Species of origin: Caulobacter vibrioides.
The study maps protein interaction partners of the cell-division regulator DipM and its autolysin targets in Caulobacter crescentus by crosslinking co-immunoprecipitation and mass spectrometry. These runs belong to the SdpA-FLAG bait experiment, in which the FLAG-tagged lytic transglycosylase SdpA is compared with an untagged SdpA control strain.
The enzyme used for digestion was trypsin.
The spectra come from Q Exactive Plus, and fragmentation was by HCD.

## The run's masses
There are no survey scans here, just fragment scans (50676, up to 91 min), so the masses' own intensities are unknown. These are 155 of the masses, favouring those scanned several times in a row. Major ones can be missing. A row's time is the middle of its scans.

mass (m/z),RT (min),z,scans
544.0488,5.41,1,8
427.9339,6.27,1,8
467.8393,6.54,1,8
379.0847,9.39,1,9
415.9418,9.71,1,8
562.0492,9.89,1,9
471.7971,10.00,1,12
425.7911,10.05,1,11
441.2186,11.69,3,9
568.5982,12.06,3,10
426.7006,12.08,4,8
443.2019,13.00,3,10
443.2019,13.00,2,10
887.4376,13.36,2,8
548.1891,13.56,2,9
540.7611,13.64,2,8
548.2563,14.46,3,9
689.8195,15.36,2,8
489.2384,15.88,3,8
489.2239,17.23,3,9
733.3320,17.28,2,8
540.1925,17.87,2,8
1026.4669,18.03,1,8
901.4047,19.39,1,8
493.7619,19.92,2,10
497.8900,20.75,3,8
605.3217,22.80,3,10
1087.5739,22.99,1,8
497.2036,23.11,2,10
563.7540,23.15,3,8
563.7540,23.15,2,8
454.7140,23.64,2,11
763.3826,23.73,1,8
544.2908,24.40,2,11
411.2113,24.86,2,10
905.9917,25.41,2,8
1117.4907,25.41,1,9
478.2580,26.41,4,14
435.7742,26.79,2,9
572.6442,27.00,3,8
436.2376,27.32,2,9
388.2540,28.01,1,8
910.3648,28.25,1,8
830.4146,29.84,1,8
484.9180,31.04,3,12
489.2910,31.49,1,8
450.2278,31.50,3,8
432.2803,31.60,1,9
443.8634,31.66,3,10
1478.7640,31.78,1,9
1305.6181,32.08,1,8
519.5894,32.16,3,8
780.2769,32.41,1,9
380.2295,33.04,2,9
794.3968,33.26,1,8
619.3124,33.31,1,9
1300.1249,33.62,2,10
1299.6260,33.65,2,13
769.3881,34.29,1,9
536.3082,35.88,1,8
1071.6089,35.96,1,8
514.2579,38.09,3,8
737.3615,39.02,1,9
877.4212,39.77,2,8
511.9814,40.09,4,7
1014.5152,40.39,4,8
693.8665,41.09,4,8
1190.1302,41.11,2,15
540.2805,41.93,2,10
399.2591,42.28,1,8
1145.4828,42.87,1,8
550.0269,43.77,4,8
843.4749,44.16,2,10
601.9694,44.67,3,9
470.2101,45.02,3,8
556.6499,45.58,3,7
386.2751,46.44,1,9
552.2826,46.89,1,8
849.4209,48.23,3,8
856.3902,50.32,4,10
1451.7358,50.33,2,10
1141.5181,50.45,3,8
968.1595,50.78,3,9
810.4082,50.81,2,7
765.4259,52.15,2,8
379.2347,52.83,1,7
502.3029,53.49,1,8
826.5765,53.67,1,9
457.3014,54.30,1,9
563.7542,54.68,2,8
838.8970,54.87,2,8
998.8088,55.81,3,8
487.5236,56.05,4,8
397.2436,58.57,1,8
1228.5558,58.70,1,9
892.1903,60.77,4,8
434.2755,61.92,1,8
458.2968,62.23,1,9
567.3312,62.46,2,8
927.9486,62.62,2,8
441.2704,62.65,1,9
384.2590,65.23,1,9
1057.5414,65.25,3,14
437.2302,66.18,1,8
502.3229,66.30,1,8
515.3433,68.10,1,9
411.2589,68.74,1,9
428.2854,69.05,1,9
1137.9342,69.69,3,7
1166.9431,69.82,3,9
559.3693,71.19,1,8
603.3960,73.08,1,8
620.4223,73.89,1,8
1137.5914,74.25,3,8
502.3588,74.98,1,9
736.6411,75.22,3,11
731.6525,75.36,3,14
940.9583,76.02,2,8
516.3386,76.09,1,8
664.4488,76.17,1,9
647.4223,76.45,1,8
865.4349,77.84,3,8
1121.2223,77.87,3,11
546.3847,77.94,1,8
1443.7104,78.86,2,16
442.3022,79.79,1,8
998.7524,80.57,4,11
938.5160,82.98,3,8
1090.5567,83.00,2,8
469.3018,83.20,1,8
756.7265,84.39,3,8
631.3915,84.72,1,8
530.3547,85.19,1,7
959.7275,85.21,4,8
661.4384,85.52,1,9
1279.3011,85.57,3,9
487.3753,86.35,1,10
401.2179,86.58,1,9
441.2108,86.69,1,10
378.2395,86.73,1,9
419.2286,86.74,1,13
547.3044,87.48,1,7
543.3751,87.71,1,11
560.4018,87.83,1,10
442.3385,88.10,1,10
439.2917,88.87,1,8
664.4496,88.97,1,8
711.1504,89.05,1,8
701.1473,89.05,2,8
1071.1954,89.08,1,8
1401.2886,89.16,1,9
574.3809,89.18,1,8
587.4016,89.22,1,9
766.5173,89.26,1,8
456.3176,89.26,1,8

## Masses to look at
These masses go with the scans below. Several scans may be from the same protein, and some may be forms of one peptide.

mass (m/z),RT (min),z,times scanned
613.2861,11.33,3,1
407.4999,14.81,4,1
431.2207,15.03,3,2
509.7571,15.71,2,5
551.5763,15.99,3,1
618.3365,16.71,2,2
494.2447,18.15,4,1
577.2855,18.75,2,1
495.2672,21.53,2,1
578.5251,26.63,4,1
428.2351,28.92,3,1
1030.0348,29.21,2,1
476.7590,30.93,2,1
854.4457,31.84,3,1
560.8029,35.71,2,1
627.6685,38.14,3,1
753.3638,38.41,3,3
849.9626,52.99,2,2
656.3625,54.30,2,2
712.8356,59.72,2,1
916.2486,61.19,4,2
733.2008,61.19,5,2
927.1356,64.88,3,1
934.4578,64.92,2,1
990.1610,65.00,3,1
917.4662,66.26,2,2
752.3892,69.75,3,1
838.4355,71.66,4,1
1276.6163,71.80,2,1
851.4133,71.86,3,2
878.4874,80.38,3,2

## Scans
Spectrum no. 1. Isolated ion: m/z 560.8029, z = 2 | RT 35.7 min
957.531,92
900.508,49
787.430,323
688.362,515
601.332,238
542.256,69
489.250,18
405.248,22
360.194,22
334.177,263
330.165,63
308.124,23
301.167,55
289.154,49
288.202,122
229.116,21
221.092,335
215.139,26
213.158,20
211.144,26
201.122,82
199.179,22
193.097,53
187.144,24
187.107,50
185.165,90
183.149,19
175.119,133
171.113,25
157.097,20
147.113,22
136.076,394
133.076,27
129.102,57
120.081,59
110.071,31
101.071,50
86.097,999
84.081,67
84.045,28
Fragment annotation: 84.045 (imm E-H2O) | 86.097 (imm L/I) | 136.076 (imm Y) | 171.113 (internal-GL) | 175.119 (y1) | 185.165 (internal-LV-CO) | 187.107 (internal-VS) | 193.097 (a2) | 213.158 (internal-LV) | 221.092 (b2) | 288.202 (y2) | 301.167 (y5++) | 330.165 (internal-SEL) | 334.177 (b3) | 601.332 (y5) | 688.362 (y6) | 787.430 (y7) | 900.508 (y8) | 957.531 (y9)
Suggested sequence: YGLVSPSELR
Certainty: very high, 99%
Protein: Phosphoesterase (CCNA_01190, A0A0H3C7I9)

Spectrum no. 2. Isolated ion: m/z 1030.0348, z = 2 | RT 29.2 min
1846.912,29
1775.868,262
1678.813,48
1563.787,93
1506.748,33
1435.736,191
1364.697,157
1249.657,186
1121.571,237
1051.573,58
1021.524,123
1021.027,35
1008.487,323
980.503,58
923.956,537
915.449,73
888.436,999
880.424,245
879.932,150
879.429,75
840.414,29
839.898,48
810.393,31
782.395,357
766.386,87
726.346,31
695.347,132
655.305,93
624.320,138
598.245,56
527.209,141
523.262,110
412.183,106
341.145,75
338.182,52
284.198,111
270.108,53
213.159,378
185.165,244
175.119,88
Fragment annotation: 175.119 (y1) | 185.165 (a2) | 213.159 (b2) | 270.108 (internal-PDG) | 284.198 (b3) | 338.182 (y2) | 341.145 (internal-APDG) | 412.183 (internal-PDGAA) | 523.262 (y4) | 527.209 (internal-PDGAAD) | 695.347 (y6) | 766.386 (y7) | 782.395 (y15++) | 810.393 (b9) | 839.898 (y16++) | 879.429 (y17-H2O++) | 879.932 (y17-NH3++) | 880.424 (y8) | 888.436 (y17++) | 915.449 (y18-NH3++) | 923.956 (y18++) | 980.503 (y19++) | 1008.487 (y9) | 1021.027 (precursor-H2O++) | 1021.524 (precursor-NH3++) | 1051.573 (b11) | 1121.571 (y10) | 1249.657 (y11) | 1364.697 (b14) | 1435.736 (b15) | 1506.748 (y14) | 1563.787 (y15) | 1678.813 (y16) | 1775.868 (y17) | 1846.912 (y18)
Suggested sequence: VIAPDGAADKIQNAATGQYR
Certainty: very high, 99%
Protein: DUF4198 domain-containing protein (CCNA_03157, A0A0H3CE32)

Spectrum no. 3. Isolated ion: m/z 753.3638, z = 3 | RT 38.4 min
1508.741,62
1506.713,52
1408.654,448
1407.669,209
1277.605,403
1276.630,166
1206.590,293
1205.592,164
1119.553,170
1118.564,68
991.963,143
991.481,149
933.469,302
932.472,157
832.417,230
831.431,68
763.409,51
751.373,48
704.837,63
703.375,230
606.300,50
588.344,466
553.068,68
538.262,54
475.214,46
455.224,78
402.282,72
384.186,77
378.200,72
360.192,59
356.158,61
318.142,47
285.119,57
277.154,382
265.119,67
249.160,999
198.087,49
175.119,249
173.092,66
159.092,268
Fragment annotation: 159.092 (imm W) | 173.092 (internal-TA) | 175.119 (y1) | 249.160 (a2) | 265.119 (internal-YT) | 277.154 (b2) | 360.192 (b3-H2O) | 378.200 (b3) | 402.282 (y3) | 588.344 (y5) | 703.375 (y6) | 704.837 (y12++) | 751.373 (b7) | 832.417 (y7) | 933.469 (y8) | 991.481 (y18++) | 1119.553 (y9) | 1206.590 (y10) | 1277.605 (y11) | 1408.654 (y12)
Suggested sequence: IYTASNTVMASWTEN(deam)GEVKR
Certainty: very high, 99%
Protein: DUF4198 domain-containing protein (CCNA_03157, A0A0H3CE32)

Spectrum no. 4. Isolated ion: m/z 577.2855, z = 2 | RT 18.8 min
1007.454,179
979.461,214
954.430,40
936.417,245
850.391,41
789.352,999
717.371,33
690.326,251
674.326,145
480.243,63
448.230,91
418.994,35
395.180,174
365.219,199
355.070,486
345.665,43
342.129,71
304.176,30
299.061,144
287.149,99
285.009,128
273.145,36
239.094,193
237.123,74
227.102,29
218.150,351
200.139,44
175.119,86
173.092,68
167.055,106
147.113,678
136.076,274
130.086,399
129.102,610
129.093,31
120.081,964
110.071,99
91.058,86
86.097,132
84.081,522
Fragment annotation: 84.081 (imm K-NH3) | 120.081 (imm F) | 129.102 (y1-H2O) | 130.086 (y1-NH3) | 147.113 (y1) | 200.139 (y2-H2O) | 218.150 (y2) | 227.102 (internal-PE) | 273.145 (b5++) | 287.149 (b2-NH3) | 304.176 (b2) | 342.129 (internal-PED) | 365.219 (y3) | 395.180 (b7++) | 448.230 (b4) | 480.243 (y4) | 674.326 (b6) | 789.352 (b7) | 850.391 (y8) | 936.417 (b8) | 979.461 (a9) | 1007.454 (b9)
Suggested sequence: FRGSPEDFAK
Certainty: very high, 99%
Protein: DUF4198 domain-containing protein (CCNA_03157, A0A0H3CE32)

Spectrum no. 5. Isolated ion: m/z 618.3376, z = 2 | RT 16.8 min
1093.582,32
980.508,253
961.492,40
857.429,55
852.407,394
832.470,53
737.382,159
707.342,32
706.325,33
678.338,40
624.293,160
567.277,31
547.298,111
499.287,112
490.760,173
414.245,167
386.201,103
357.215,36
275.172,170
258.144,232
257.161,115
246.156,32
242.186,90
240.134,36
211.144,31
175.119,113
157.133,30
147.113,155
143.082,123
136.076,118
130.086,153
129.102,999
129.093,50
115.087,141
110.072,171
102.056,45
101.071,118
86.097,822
Fragment annotation: 86.097 (imm L/I) | 101.071 (imm Q) | 102.056 (imm E) | 115.087 (a2) | 129.102 (y1-H2O) | 130.086 (y1-NH3) | 136.076 (imm Y) | 143.082 (b2) | 147.113 (y1) | 242.186 (internal-IK) | 257.161 (y2-H2O) | 258.144 (y2-NH3) | 275.172 (y2) | 357.215 (internal-IKD) | 386.201 (y3-H2O) | 490.760 (y8++) | 499.287 (b5) | 547.298 (y9++) | 567.277 (y4) | 624.293 (y5) | 737.382 (y6) | 832.470 (b8) | 852.407 (y7) | 961.492 (b9) | 980.508 (y8) | 1093.582 (y9)
Suggested sequence: AAIKDIGYEQK
Certainty: very high, 99%
Protein: Methionine adenosyltransferase (metK, A0A0H3C5U2)

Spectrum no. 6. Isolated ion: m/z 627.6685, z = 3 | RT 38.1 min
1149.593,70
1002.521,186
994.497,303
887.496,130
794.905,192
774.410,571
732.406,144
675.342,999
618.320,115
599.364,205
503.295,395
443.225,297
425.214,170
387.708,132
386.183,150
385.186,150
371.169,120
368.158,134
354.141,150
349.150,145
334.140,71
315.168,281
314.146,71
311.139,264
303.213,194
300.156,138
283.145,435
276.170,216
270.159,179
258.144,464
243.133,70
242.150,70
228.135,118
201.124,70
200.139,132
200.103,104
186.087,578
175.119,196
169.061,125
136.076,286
Fragment annotation: 175.119 (y1) | 200.139 (internal-QV-CO) | 228.135 (internal-QV) | 258.144 (internal-EK) | 276.170 (b2) | 303.213 (y2) | 315.168 (internal-QVS) | 334.140 (internal-AFD) | 387.708 (y7++) | 503.295 (b4) | 618.320 (y5) | 675.342 (y6) | 732.406 (b7) | 774.410 (y7) | 794.905 (y15-NH3++) | 887.496 (y8) | 994.497 (b9) | 1002.521 (y9) | 1149.593 (y10)
Suggested sequence: FKQVSAAFDIVGDAEKR
Certainty: very high, 99%
Protein: DnaJ-class molecular chaperone (CCNA_02860, A0A0H3CBN0)

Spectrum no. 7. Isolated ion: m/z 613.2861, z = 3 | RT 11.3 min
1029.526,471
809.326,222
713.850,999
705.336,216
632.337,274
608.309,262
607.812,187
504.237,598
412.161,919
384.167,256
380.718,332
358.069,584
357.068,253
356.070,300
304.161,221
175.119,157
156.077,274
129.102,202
Fragment annotation: 175.119 (y1) | 304.161 (y2) | 380.718 (y6++) | 384.167 (a3) | 412.161 (b3) | 504.237 (y4) | 607.812 (y11++) | 608.309 (y11++ isotope) | 632.337 (y5) | 705.336 (y13-NH3++) | 713.850 (y13++) | 809.326 (b7) | 1029.526 (y9)
Suggested sequence: (pyro)-QYHPDANPGDKKAEER
Certainty: very high, 99%
Protein: DnaJ-class molecular chaperone (CCNA_02860, A0A0H3CBN0)

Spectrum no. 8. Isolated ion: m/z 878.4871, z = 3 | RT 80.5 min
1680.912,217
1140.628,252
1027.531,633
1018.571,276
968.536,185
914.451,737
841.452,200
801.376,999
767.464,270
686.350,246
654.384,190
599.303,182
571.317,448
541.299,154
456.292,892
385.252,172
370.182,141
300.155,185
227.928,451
Fragment annotation: 300.155 (b3) | 385.252 (y3) | 456.292 (y4) | 541.299 (internal-PDKSL) | 571.317 (y5) | 599.303 (b6) | 654.384 (internal-PDKSLL) | 686.350 (y6) | 801.376 (y7) | 914.451 (y8) | 968.536 (y18++) | 1027.531 (y9) | 1140.628 (y10) | 1680.912 (y15)
Suggested sequence: ADIGELVAALPDKSLLLLDDDAPLR
Certainty: very high, 99%
Protein: Two-component receiver protein SpdR (spdR, A0A0H3C6B9)

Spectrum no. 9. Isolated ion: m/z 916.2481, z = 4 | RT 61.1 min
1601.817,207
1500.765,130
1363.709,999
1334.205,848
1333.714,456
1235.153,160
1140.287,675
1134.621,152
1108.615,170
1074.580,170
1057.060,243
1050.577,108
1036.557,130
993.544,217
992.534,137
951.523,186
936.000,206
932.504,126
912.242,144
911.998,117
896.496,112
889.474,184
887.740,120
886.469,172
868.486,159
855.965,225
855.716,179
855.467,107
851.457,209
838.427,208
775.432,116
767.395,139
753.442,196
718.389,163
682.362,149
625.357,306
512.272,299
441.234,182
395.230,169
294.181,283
Fragment annotation: 294.181 (y2) | 395.230 (y3) | 441.234 (internal-PTLE) | 512.272 (internal-PTLEA) | 625.357 (internal-PTLEAL) | 682.362 (y13++) | 767.395 (y7) | 775.432 (b15++) | 838.427 (y8) | 851.457 (b8-NH3) | 855.467 (y33++++) | 855.716 (y33++++ isotope) | 855.965 (y33++++ 2nd isotope) | 868.486 (b8) | 886.469 (y17++) | 889.474 (y26+++) | 896.496 (b17++) | 911.998 (precursor-NH3++++) | 912.242 (precursor-NH3++++ isotope) | 936.000 (y18++) | 951.523 (y9) | 992.534 (y19++) | 993.544 (y29+++) | 1036.557 (y30+++) | 1050.577 (y10) | 1057.060 (y20++) | 1140.287 (y33+++) | 1333.714 (y26++) | 1334.205 (y26++ isotope) | 1363.709 (y13) | 1500.765 (y14) | 1601.817 (y15)
Suggested sequence: DKPTLEALKPTGQGLELVAVTHPTDVIATEAATFK
Certainty: very high, 99%
Protein: DUF4198 domain-containing protein (CCNA_03157, A0A0H3CE32)

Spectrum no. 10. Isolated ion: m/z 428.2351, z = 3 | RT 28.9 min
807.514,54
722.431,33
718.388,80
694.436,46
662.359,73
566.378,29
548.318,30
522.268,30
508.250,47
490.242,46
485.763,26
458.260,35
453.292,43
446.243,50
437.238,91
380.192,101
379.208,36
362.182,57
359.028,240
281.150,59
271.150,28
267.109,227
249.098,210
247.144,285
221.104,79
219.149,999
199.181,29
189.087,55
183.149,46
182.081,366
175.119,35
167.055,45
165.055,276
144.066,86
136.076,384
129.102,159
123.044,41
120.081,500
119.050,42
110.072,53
Fragment annotation: 110.072 (imm H) | 136.076 (imm Y) | 182.081 (y1) | 249.098 (b2-H2O) | 267.109 (b2) | 362.182 (b3-H2O) | 379.208 (internal-HLQ) | 380.192 (b3) | 437.238 (b7-H2O++) | 446.243 (b7++) | 485.763 (b8-H2O++) | 490.242 (b4-H2O) | 508.250 (b4) | 548.318 (y4) | 662.359 (y5)
Suggested sequence: EHLQLNRPIY
Certainty: very high, 99%
Protein: Methionine adenosyltransferase (metK, A0A0H3C5U2)

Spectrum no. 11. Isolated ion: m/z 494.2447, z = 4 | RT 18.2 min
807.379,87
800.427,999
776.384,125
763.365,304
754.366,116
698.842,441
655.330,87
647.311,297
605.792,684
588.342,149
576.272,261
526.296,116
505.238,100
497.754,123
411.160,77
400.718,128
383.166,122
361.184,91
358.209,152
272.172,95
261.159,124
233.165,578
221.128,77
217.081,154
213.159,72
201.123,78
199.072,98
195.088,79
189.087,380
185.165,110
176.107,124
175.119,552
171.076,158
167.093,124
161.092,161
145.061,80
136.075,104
Fragment annotation: 161.092 (internal-TS-CO) | 167.093 (internal-GH-CO) | 171.076 (internal-TS-H2O) | 175.119 (y1) | 189.087 (internal-TS) | 195.088 (internal-GH) | 199.072 (internal-SE-H2O) | 217.081 (internal-SE) | 233.165 (a2) | 261.159 (b2) | 361.184 (y3) | 400.718 (y7++) | 411.160 (internal-SEGH) | 497.754 (y9++) | 588.342 (y5) | 605.792 (y11++) | 647.311 (b6-H2O) | 655.330 (y12++) | 698.842 (y13++) | 754.366 (y14-H2O++) | 763.365 (y14++) | 800.427 (y7) | 807.379 (b15++)
Suggested sequence: IFTSESVSEGHPDKVADR
Certainty: very high, 99%
Protein: Methionine adenosyltransferase (metK, A0A0H3C5U2)

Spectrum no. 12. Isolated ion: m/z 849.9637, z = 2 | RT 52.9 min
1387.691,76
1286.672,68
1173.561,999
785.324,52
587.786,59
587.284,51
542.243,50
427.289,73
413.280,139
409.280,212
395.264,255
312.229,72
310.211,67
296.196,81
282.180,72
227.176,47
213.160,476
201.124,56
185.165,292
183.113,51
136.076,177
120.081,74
Fragment annotation: 183.113 (internal-VT-H2O) | 185.165 (a2) | 201.124 (internal-VT) | 213.160 (b2) | 312.229 (b3) | 395.264 (b4-H2O) | 413.280 (b4) | 542.243 (internal-PETVD) | 587.284 (y10++) | 587.786 (y10++ isotope) | 1173.561 (y10) | 1387.691 (y12)
Suggested sequence: LVVTLPETVDQDLEK
Certainty: high, 90%
Protein: DnaJ-class molecular chaperone (CCNA_02860, A0A0H3CBN0)

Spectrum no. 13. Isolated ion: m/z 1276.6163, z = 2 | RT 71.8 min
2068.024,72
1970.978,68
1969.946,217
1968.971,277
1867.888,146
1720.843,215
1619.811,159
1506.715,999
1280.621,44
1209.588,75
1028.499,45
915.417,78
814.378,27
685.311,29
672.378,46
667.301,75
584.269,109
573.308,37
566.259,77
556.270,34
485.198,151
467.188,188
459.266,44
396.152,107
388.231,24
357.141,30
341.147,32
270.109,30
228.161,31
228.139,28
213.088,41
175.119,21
Fragment annotation: 175.119 (y1) | 213.088 (internal-PD) | 270.109 (internal-GPD) | 341.147 (internal-PDGA) | 357.141 (b4) | 388.231 (y3) | 396.152 (b5-H2O) | 459.266 (y4) | 467.188 (b6-H2O) | 485.198 (b6) | 556.270 (a7) | 566.259 (b7-H2O) | 573.308 (y5) | 584.269 (b7) | 667.301 (b8-H2O) | 672.378 (y6) | 685.311 (b8) | 814.378 (b9-H2O) | 915.417 (b10-H2O) | 1028.499 (b11-H2O) | 1209.588 (y10) | 1280.621 (y11) | 1506.715 (y13) | 1619.811 (y14) | 1720.843 (y15) | 1867.888 (y16) | 1968.971 (y17) | 2068.024 (y18)
Suggested sequence: SGPDGAVTFTLPEAGMYWVNANVR
Certainty: very high, 99%
Protein: DUF4198 domain-containing protein (CCNA_03157, A0A0H3CE32)

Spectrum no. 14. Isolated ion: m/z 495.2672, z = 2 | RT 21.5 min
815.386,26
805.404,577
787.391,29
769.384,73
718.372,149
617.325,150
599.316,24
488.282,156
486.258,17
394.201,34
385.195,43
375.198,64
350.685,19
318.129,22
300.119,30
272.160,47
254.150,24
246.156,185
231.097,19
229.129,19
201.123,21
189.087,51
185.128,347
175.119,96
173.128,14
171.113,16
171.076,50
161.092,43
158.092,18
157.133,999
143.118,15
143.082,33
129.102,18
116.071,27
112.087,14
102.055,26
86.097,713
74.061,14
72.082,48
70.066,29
Fragment annotation: 74.061 (imm T) | 86.097 (imm L/I) | 102.055 (imm E) | 112.087 (imm R-NH3) | 157.133 (a2) | 158.092 (y1-NH3) | 161.092 (internal-ST-CO) | 171.076 (internal-ST-H2O) | 173.128 (internal-LS-CO) | 175.119 (y1) | 185.128 (b2) | 189.087 (internal-ST) | 201.123 (internal-LS) | 229.129 (y2-NH3) | 231.097 (internal-TE) | 246.156 (y2) | 254.150 (b3-H2O) | 272.160 (b3) | 300.119 (internal-STE-H2O) | 318.129 (internal-STE) | 350.685 (y6-H2O++) | 375.198 (y3) | 394.201 (y7-H2O++) | 486.258 (precursor-H2O++) | 488.282 (y4) | 599.316 (y5-H2O) | 617.325 (y5) | 718.372 (y6) | 787.391 (y7-H2O) | 805.404 (y7)
Suggested sequence: ALSTELEAR
Certainty: very high, 99%
Protein: Hpt domain-containing protein (CCNA_01278, A0A0H3C6Y4)

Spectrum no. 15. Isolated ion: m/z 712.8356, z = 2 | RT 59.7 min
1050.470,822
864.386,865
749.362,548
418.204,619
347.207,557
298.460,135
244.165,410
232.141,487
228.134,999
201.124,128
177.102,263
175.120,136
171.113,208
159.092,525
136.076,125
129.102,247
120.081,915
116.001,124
Fragment annotation: 120.081 (imm F) | 159.092 (imm W) | 171.113 (b2) | 175.120 (y1) | 228.134 (b3) | 232.141 (y2) | 418.204 (y4) | 749.362 (y7) | 864.386 (y8) | 1050.470 (y9)
Suggested sequence: LGGFWDSMLGEGR
Certainty: very high, 99%
Protein: Phosphoesterase (CCNA_01190, A0A0H3C7I9)

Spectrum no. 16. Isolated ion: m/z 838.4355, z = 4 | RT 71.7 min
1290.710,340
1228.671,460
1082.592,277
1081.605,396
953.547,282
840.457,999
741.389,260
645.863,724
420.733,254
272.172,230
Fragment annotation: 272.172 (y2) | 420.733 (b8++) | 645.863 (y12++) | 741.389 (b7) | 840.457 (b8) | 953.547 (b9) | 1081.605 (b10) | 1228.671 (b11) | 1290.710 (y12)
Suggested sequence: SRVETPAVLQFWGMELDTPAAEHSSLILPR
Certainty: low, 60%
Protein: Phosphoesterase (CCNA_01190, A0A0H3C7I9), if the peptide is right

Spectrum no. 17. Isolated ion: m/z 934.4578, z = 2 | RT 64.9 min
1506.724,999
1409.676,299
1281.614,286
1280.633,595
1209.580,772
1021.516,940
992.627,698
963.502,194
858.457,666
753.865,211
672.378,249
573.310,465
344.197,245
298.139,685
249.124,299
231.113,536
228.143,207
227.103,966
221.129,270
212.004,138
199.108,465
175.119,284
Relative to scan 13, this peptide measures about 684.32 Da lighter. Shared peaks include scan 13's y1, y5, y6, y10, y11 and y13.
Fragment annotation: 175.119 (y1) | 199.108 (internal-PE-CO) | 221.129 (a2) | 227.103 (internal-PE) | 231.113 (b2-H2O) | 249.124 (b2) | 298.139 (internal-PEA) | 344.197 (b3-H2O) | 573.310 (y5) | 672.378 (y6) | 753.865 (y13++) | 858.457 (y7) | 1021.516 (y8) | 1209.580 (y10) | 1280.633 (y11) | 1409.676 (b12) | 1506.724 (y13)
Suggested sequence: FTLPEAGMYWVNANVR
Certainty: very high, 99%
Protein: DUF4198 domain-containing protein (CCNA_03157, A0A0H3CE32)

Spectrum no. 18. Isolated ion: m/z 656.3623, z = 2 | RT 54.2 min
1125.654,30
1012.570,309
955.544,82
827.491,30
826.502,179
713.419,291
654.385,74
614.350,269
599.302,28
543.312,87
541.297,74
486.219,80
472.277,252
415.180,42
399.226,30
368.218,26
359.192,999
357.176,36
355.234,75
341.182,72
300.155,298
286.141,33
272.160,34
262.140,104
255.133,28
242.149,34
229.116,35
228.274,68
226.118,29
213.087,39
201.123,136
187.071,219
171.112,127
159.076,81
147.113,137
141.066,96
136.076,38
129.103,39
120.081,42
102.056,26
Against scan 8, the neutral mass is about 1321.73 Da lighter. Shared peaks include scan 8's b3 and b6. Moved by the same mass: that scan's y15 to 359.192 (y3 here).
Fragment annotation: 102.056 (imm E) | 129.103 (y1-H2O) | 147.113 (y1) | 159.076 (a2) | 171.112 (internal-IG) | 187.071 (b2) | 201.123 (internal-DI-CO) | 213.087 (internal-PD) | 229.116 (internal-DI) | 242.149 (internal-VAA) | 262.140 (y2) | 272.160 (a3) | 286.141 (internal-DIG) | 300.155 (b3) | 341.182 (y3-H2O) | 355.234 (internal-LVAA) | 357.176 (b4) | 359.192 (y3) | 399.226 (internal-GELV) | 415.180 (internal-DIGE) | 472.277 (y4) | 486.219 (b5) | 543.312 (y5) | 599.302 (b6) | 614.350 (y6) | 713.419 (y7) | 826.502 (y8) | 955.544 (y9) | 1012.570 (y10) | 1125.654 (y11)
Suggested sequence: ADIGELVAALPDK
Certainty: very high, 99%
Protein: Two-component receiver protein SpdR (spdR, A0A0H3C6B9)

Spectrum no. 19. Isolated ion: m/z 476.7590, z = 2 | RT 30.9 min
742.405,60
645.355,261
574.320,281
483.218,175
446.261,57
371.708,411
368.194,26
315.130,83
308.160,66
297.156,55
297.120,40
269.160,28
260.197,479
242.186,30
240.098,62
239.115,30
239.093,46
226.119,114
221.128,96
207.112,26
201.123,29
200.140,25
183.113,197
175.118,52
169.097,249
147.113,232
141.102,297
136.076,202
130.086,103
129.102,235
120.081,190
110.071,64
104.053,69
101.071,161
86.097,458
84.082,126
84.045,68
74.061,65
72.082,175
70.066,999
Fragment annotation: 70.066 (imm P) | 72.082 (imm V) | 84.045 (a1) | 84.082 (imm K-NH3) | 86.097 (imm L/I) | 101.071 (imm Q) | 129.102 (y1-H2O) | 130.086 (y1-NH3) | 141.102 (internal-PA-CO) | 147.113 (y1) | 169.097 (internal-PA) | 183.113 (a2) | 226.119 (internal-PAG) | 242.186 (y2-H2O) | 260.197 (y2) | 297.156 (internal-PAGA) | 308.160 (b3) | 315.130 (internal-GAAD) | 368.194 (internal-PAGAA) | 371.708 (y8++) | 446.261 (y4) | 483.218 (internal-PAGAAD) | 574.320 (y6) | 645.355 (y7) | 742.405 (y8)
Suggested sequence: (pyro)-QVPAGAADLK
Certainty: very high, 99%
Protein: DUF4198 domain-containing protein (CCNA_03157, A0A0H3CE32)

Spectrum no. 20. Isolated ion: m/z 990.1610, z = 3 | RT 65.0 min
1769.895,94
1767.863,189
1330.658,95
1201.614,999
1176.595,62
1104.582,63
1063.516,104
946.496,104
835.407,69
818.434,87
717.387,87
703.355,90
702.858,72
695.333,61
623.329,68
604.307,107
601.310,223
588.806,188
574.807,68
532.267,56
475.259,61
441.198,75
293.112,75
Fragment annotation: 293.112 (internal-YE) | 441.198 (internal-PDLD) | 475.259 (y4) | 532.267 (b10++) | 588.806 (b11++) | 601.310 (y11++) | 604.307 (y5) | 623.329 (b6) | 702.858 (b13++) | 703.355 (b13++ isotope) | 717.387 (y6) | 818.434 (y7) | 835.407 (b8) | 946.496 (y8) | 1063.516 (b10) | 1176.595 (b11) | 1201.614 (y11) | 1330.658 (y12) | 1767.863 (b16)
Suggested sequence: LAHGPFPDLDLIDAYEPSAQTLETQAR
Certainty: very high, 99%
Protein: Zn-dependent protease family protein (CCNA_00311, A0A0H3C495)

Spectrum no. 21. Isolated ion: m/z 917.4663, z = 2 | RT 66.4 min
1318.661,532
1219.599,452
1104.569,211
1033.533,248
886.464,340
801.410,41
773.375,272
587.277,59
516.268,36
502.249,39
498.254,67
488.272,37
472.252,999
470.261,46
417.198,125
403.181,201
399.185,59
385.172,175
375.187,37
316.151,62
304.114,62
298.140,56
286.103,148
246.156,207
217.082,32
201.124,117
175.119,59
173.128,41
Fragment annotation: 173.128 (a2) | 175.119 (y1) | 201.124 (b2) | 217.082 (internal-DT) | 246.156 (y2) | 286.103 (internal-SDT-H2O) | 298.140 (b3-H2O) | 304.114 (internal-SDT) | 316.151 (b3) | 399.185 (b4-H2O) | 403.181 (internal-SDTV) | 417.198 (b4) | 472.252 (y4) | 488.272 (a5) | 498.254 (b5-H2O) | 516.268 (b5) | 587.277 (y5) | 773.375 (y7) | 886.464 (y8) | 1033.533 (y9) | 1104.569 (y10) | 1219.599 (y11) | 1318.661 (y12)
Suggested sequence: ISDTVVDAFLSVDPEAR
Certainty: very high, 99%
Protein: Methionine adenosyltransferase (metK, A0A0H3C5U2)

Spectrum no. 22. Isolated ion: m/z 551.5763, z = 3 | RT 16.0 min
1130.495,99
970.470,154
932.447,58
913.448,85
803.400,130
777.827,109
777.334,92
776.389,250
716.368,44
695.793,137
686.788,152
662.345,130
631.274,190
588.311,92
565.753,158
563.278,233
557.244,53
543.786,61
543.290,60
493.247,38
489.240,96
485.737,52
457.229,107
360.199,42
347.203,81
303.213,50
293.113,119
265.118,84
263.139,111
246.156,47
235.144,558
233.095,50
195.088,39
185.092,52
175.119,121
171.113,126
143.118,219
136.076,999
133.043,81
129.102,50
Fragment annotation: 133.043 (imm C(cam)) | 136.076 (imm Y) | 175.119 (y1) | 195.088 (internal-GH) | 235.144 (a2) | 246.156 (y2) | 263.139 (b2) | 265.118 (internal-YE-CO) | 293.113 (internal-YE) | 347.203 (y3) | 457.229 (y8++) | 485.737 (y9++) | 557.244 (y10-NH3++) | 563.278 (y5) | 565.753 (y10++) | 631.274 (y11++) | 662.345 (y6) | 686.788 (y12-H2O++) | 695.793 (y12++) | 776.389 (y7) | 777.334 (y13++) | 913.448 (y8) | 970.470 (y9) | 1130.495 (y10)
Suggested sequence: VYEMC(cam)GHNVSETAR
Certainty: very high, 99%
Protein: Two-component receiver protein SpdR (spdR, A0A0H3C6B9)
Further peaks fit a co-eluting peptide: GLESQVEANR (2+), giving 171.113 (b2) | 360.199 (y3) | 489.240 (y4) | 588.311 (y5) | 716.368 (y6) | 803.400 (y7) | 932.447 (y8)

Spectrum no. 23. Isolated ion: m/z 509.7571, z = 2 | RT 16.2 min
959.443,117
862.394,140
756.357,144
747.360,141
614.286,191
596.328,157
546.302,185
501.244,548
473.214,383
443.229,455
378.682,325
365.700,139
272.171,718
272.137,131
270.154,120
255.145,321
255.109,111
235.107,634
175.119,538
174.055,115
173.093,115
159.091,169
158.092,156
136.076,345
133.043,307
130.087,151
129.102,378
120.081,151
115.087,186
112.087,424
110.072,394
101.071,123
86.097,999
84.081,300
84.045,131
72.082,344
Fragment annotation: no ion series assigned
Suggested sequence: no reliable match

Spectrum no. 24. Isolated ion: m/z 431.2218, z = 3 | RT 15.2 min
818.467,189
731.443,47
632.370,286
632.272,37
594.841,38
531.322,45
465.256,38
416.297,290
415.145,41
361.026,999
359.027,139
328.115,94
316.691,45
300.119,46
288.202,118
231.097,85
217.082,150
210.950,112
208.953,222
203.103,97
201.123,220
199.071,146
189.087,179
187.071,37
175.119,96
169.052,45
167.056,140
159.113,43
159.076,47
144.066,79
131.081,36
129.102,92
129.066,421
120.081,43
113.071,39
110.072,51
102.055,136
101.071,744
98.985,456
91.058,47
Fragment annotation: 101.071 (a2) | 102.055 (imm E) | 129.066 (b2) | 129.102 (y1-H2O) | 316.691 (y5++) | 416.297 (y3) | 465.256 (y8-H2O++) | 531.322 (y4) | 632.370 (y5) | 731.443 (y6) | 818.467 (y7)
Suggested sequence: GADTESVTDLRK
Certainty: very high, 99%
Protein: Carboxypeptidase S1 (CCNA_03531, A0A0H3CDB9)

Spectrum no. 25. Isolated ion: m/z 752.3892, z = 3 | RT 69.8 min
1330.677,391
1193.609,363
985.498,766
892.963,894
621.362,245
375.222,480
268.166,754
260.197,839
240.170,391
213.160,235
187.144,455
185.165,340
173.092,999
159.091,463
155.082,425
Fragment annotation: 155.082 (b2-H2O) | 159.091 (imm W) | 173.092 (b2) | 260.197 (y2) | 268.166 (b3-H2O) | 375.222 (y3) | 621.362 (y5) | 985.498 (y17++) | 1193.609 (y10) | 1330.677 (y11)
Suggested sequence: ATLGEGPIWHGDTLWFVDIK
Certainty: high, 90%
Protein: D-xylonolactone lactonase (xylC, Q9A9Z1)

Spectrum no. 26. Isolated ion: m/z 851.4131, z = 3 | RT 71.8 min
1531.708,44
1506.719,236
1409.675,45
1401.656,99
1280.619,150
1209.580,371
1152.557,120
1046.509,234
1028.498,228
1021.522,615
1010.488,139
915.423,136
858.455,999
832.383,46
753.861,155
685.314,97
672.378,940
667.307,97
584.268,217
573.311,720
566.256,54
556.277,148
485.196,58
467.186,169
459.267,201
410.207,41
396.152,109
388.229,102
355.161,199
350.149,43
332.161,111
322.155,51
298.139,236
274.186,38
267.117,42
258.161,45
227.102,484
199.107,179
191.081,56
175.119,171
Same neutral mass as scan 13, in a different charge state and at about the same time. Recurring here: that scan's y1, y3, y4, y5, y6, y10, y11 and y13.
Fragment annotation: 175.119 (y1) | 199.107 (internal-PE-CO) | 227.102 (internal-PE) | 274.186 (y2) | 298.139 (internal-PEA) | 322.155 (internal-YW-CO) | 350.149 (internal-YW) | 355.161 (internal-PEAG) | 388.229 (y3) | 396.152 (b5-H2O) | 459.267 (y4) | 467.186 (b6-H2O) | 485.196 (b6) | 556.277 (y5-NH3) | 566.256 (b7-H2O) | 573.311 (y5) | 584.268 (b7) | 667.307 (b8-H2O) | 672.378 (y6) | 685.314 (b8) | 753.861 (y13++) | 832.383 (b9) | 858.455 (y7) | 915.423 (b10-H2O) | 1021.522 (y8) | 1028.498 (b11-H2O) | 1046.509 (b11) | 1152.557 (y9) | 1209.580 (y10) | 1280.619 (y11) | 1409.675 (y12) | 1506.719 (y13) | 1531.708 (b16)
Suggested sequence: SGPDGAVTFTLPEAGMYWVNANVR
Certainty: very high, 99%
Protein: DUF4198 domain-containing protein (CCNA_03157, A0A0H3CE32)

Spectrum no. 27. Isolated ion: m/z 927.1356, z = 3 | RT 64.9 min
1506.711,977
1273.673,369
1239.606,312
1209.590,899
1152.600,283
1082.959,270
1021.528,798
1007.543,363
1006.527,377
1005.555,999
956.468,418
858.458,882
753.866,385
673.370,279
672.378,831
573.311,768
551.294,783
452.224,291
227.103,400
Relative to scan 13, the neutral mass is about 227.17 Da heavier. Shared peaks include that scan's y5, y6, y10 and y13.
Fragment annotation: 227.103 (internal-PE) | 573.311 (y5) | 672.378 (y6) | 753.866 (y13++) | 858.458 (y7) | 1021.528 (y8) | 1209.590 (y10) | 1273.673 (b13) | 1506.711 (y13)
Suggested sequence: VKSGPDGAVTFTLPEAGMYWVNANVR
Certainty: low, 60%
Protein: DUF4198 domain-containing protein (CCNA_03157, A0A0H3CE32), if the peptide is right

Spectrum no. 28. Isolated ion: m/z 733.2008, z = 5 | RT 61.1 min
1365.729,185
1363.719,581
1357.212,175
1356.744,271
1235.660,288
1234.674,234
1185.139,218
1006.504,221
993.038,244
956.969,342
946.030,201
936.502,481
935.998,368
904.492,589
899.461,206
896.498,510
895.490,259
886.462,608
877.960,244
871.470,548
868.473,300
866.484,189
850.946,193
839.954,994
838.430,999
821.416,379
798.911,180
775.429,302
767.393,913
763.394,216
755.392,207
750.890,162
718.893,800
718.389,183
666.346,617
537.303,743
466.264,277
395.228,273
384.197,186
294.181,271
The same neutral mass as scan 9, at another charge and at about the same time. The peaks in common include scan 9's b17++, y2, y3, y7, y8, y13, y17++ and y18++.
Fragment annotation: 294.181 (y2) | 384.197 (y7++) | 395.228 (y3) | 466.264 (y4) | 537.303 (y5) | 666.346 (y6) | 718.893 (b14++) | 750.890 (y14++) | 755.392 (b7) | 767.393 (y7) | 775.429 (b15++) | 838.430 (y8) | 839.954 (b16++) | 850.946 (y16++) | 868.473 (b8) | 871.470 (b25+++) | 886.462 (y17++) | 896.498 (b17++) | 904.492 (b26+++) | 935.998 (y18++) | 936.502 (y18++ isotope) | 946.030 (b18++) | 1363.719 (y13)
Suggested sequence: DKPTLEALKPTGQGLELVAVTHPTDVIATEAATFK
Certainty: very high, 99%
Protein: DUF4198 domain-containing protein (CCNA_03157, A0A0H3CE32)

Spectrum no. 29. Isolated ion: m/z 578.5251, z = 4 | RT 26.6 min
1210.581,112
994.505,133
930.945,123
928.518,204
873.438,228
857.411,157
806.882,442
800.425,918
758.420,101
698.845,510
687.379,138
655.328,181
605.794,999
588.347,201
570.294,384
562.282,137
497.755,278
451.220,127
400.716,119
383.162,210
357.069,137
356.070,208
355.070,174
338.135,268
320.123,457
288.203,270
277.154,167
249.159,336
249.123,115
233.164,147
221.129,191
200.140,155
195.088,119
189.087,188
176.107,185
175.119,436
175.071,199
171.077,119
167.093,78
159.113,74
Relative to scan 11, the neutral mass is about 337.12 Da heavier. Recurring here: scan 11's y1, y5, y7, y7++, y9++, y11++, y12++ and y13++.
Fragment annotation: 167.093 (internal-GH-CO) | 171.077 (internal-TS-H2O) | 175.071 (b2) | 175.119 (y1) | 189.087 (internal-TS) | 195.088 (internal-GH) | 221.129 (internal-FT-CO) | 249.123 (internal-FT) | 249.159 (internal-YI-CO) | 277.154 (internal-YI) | 320.123 (b3-H2O) | 338.135 (b3) | 400.716 (y7++) | 451.220 (b4) | 497.755 (y9++) | 562.282 (y10++) | 588.347 (y5) | 605.794 (y11++) | 655.328 (y12++) | 698.845 (y13++) | 800.425 (y7) | 806.882 (y15++) | 857.411 (y16++) | 930.945 (y17++) | 994.505 (y9) | 1210.581 (y11)
Suggested sequence: SSYIFTSESVSEGHPDKVADR
Certainty: very high, 99%
Protein: Methionine adenosyltransferase (metK, A0A0H3C5U2)

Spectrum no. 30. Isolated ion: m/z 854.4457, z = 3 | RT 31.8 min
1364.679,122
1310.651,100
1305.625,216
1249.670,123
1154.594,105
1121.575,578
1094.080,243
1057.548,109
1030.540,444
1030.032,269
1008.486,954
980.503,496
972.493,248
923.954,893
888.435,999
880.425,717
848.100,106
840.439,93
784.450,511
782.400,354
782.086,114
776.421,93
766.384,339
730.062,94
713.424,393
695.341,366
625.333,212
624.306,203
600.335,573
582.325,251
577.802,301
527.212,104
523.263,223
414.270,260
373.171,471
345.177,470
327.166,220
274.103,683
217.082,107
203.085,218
Fragment annotation: 217.082 (b2) | 274.103 (b3) | 345.177 (a4) | 373.171 (b4) | 523.263 (y4) | 527.212 (internal-PDGAAD) | 582.325 (b6-H2O) | 600.335 (b6) | 624.306 (y5) | 625.333 (y11++) | 695.341 (y6) | 713.424 (b7) | 766.384 (y7) | 776.421 (b16++) | 782.400 (y15++) | 784.450 (b8) | 840.439 (b17++) | 848.100 (precursor-NH3+++) | 880.425 (y8) | 888.435 (y17++) | 923.954 (y18++) | 980.503 (y19++) | 1008.486 (y9) | 1030.032 (y20++) | 1030.540 (y20++ isotope) | 1094.080 (y21++) | 1121.575 (y10) | 1249.670 (y11) | 1310.651 (b14) | 1364.679 (y12)
Suggested sequence: TDGVKVIAPDGAADKIQNAATGQYR via the M+2 peak
Certainty: very high, 99%
Protein: DUF4198 domain-containing protein (CCNA_03157, A0A0H3CE32)

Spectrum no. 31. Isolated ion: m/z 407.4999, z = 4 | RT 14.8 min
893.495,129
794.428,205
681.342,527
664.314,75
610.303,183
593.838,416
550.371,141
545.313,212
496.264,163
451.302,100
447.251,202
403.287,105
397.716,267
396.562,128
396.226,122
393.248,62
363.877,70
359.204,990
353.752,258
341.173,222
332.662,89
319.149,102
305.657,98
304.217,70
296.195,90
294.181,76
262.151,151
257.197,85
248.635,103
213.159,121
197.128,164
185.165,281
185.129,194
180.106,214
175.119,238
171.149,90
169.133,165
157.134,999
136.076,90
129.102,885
Fragment annotation: 157.134 (a2) | 169.133 (internal-PV-CO) | 175.119 (y1) | 180.106 (y3++) | 185.129 (b2) | 185.165 (internal-VI-CO) | 197.128 (internal-PV) | 213.159 (internal-VI) | 248.635 (y4++) | 257.197 (internal-KK) | 262.151 (y2) | 294.181 (internal-PPV) | 296.195 (b3-NH3) | 305.657 (y5++) | 332.662 (y6-NH3++) | 341.173 (y6++) | 359.204 (y3) | 363.877 (y10+++) | 393.248 (internal-PPVV) | 396.226 (y11+++) | 396.562 (y11+++ isotope) | 397.716 (y7++) | 447.251 (y8++) | 451.302 (internal-KKPP) | 496.264 (y4) | 545.313 (y10++) | 593.838 (y11++) | 610.303 (y5) | 664.314 (y6-NH3) | 681.342 (y6) | 794.428 (y7) | 893.495 (y8)
Suggested sequence: ALKKPPVVIANHPSR
Certainty: very high, 99%
Protein: Phosphoesterase (CCNA_01190, A0A0H3C7I9)

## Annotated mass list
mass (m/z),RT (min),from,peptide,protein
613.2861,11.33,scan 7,(pyro)-QYHPDANPGDKKAEER,DnaJ-class molecular chaperone (A0A0H3CBN0)
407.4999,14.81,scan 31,ALKKPPVVIANHPSR,Phosphoesterase (A0A0H3C7I9)
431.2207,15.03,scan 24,GADTESVTDLRK,Carboxypeptidase S1 (A0A0H3CDB9)
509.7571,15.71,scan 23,no label,-
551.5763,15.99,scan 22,VYEMC(cam)GHNVSETAR,spdR
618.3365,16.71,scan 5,AAIKDIGYEQK,metK
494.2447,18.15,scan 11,IFTSESVSEGHPDKVADR,metK
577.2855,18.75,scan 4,FRGSPEDFAK,DUF4198 domain-containing protein (A0A0H3CE32)
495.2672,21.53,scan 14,ALSTELEAR,Hpt domain-containing protein (A0A0H3C6Y4)
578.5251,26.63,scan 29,SSYIFTSESVSEGHPDKVADR,metK
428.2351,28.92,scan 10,EHLQLNRPIY,metK
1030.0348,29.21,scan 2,VIAPDGAADKIQNAATGQYR,DUF4198 domain-containing protein (A0A0H3CE32)
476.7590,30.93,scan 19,(pyro)-QVPAGAADLK,DUF4198 domain-containing protein (A0A0H3CE32)
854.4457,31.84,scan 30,TDGVKVIAPDGAADKIQNAATGQYR via the M+2 peak,DUF4198 domain-containing protein (A0A0H3CE32)
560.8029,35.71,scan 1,YGLVSPSELR,Phosphoesterase (A0A0H3C7I9)
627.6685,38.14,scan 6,FKQVSAAFDIVGDAEKR,DnaJ-class molecular chaperone (A0A0H3CBN0)
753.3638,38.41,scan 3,IYTASNTVMASWTEN(deam)GEVKR,DUF4198 domain-containing protein (A0A0H3CE32)
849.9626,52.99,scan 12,LVVTLPETVDQDLEK,DnaJ-class molecular chaperone (A0A0H3CBN0)
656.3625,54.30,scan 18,ADIGELVAALPDK,spdR
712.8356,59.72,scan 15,LGGFWDSMLGEGR,Phosphoesterase (A0A0H3C7I9)
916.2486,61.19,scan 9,DKPTLEALKPTGQGLELVAVTHPTDVIATEAATFK,DUF4198 domain-containing protein (A0A0H3CE32)
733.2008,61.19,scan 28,DKPTLEALKPTGQGLELVAVTHPTDVIATEAATFK,DUF4198 domain-containing protein (A0A0H3CE32)
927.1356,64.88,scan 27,VKSGPDGAVTFTLPEAGMYWVNANVR (uncertain),"DUF4198 domain-containing protein (A0A0H3CE32), if the peptide is right"
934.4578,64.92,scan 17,FTLPEAGMYWVNANVR,DUF4198 domain-containing protein (A0A0H3CE32)
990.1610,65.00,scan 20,LAHGPFPDLDLIDAYEPSAQTLETQAR,Zn-dependent protease family protein (A0A0H3C495)
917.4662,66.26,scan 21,ISDTVVDAFLSVDPEAR,metK
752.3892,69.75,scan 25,ATLGEGPIWHGDTLWFVDIK,xylC
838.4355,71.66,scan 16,SRVETPAVLQFWGMELDTPAAEHSSLILPR (uncertain),"Phosphoesterase (A0A0H3C7I9), if the peptide is right"
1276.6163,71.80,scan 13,SGPDGAVTFTLPEAGMYWVNANVR,DUF4198 domain-containing protein (A0A0H3CE32)
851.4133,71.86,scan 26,SGPDGAVTFTLPEAGMYWVNANVR,DUF4198 domain-containing protein (A0A0H3CE32)
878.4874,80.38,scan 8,ADIGELVAALPDKSLLLLDDDAPLR,spdR

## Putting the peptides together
- Scans 1, 15 and 31: 3 peptides of Phosphoesterase (CCNA_01190, A0A0H3C7I9). These scans cover residues 207-221, 229-238 and 293-305 of its 509 residues. Scan 16 may belong here too.
- Scans 2, 3, 4, 9, 13, 17, 19, 26, 28 and 30: 8 peptides of DUF4198 domain-containing protein (CCNA_03157, A0A0H3CE32). These scans cover residues 68-92, 107-146, 161-195 and 228-251 of its 294 residues. Scan 27 may belong here too.
- Scans 5, 10, 11, 21 and 29: 5 peptides of Methionine adenosyltransferase (metK, A0A0H3C5U2). These scans cover residues 4-41, 88-98 and 364-373 of its 407 residues.
- Scans 6, 7 and 12: 3 peptides of DnaJ-class molecular chaperone (CCNA_02860, A0A0H3CBN0). These scans cover residues 30-62 and 284-298 of its 314 residues.
- Scans 8, 18 and 22: 3 peptides of Two-component receiver protein SpdR (spdR, A0A0H3C6B9). These scans cover residues 2-26 and 153-166 of its 185 residues.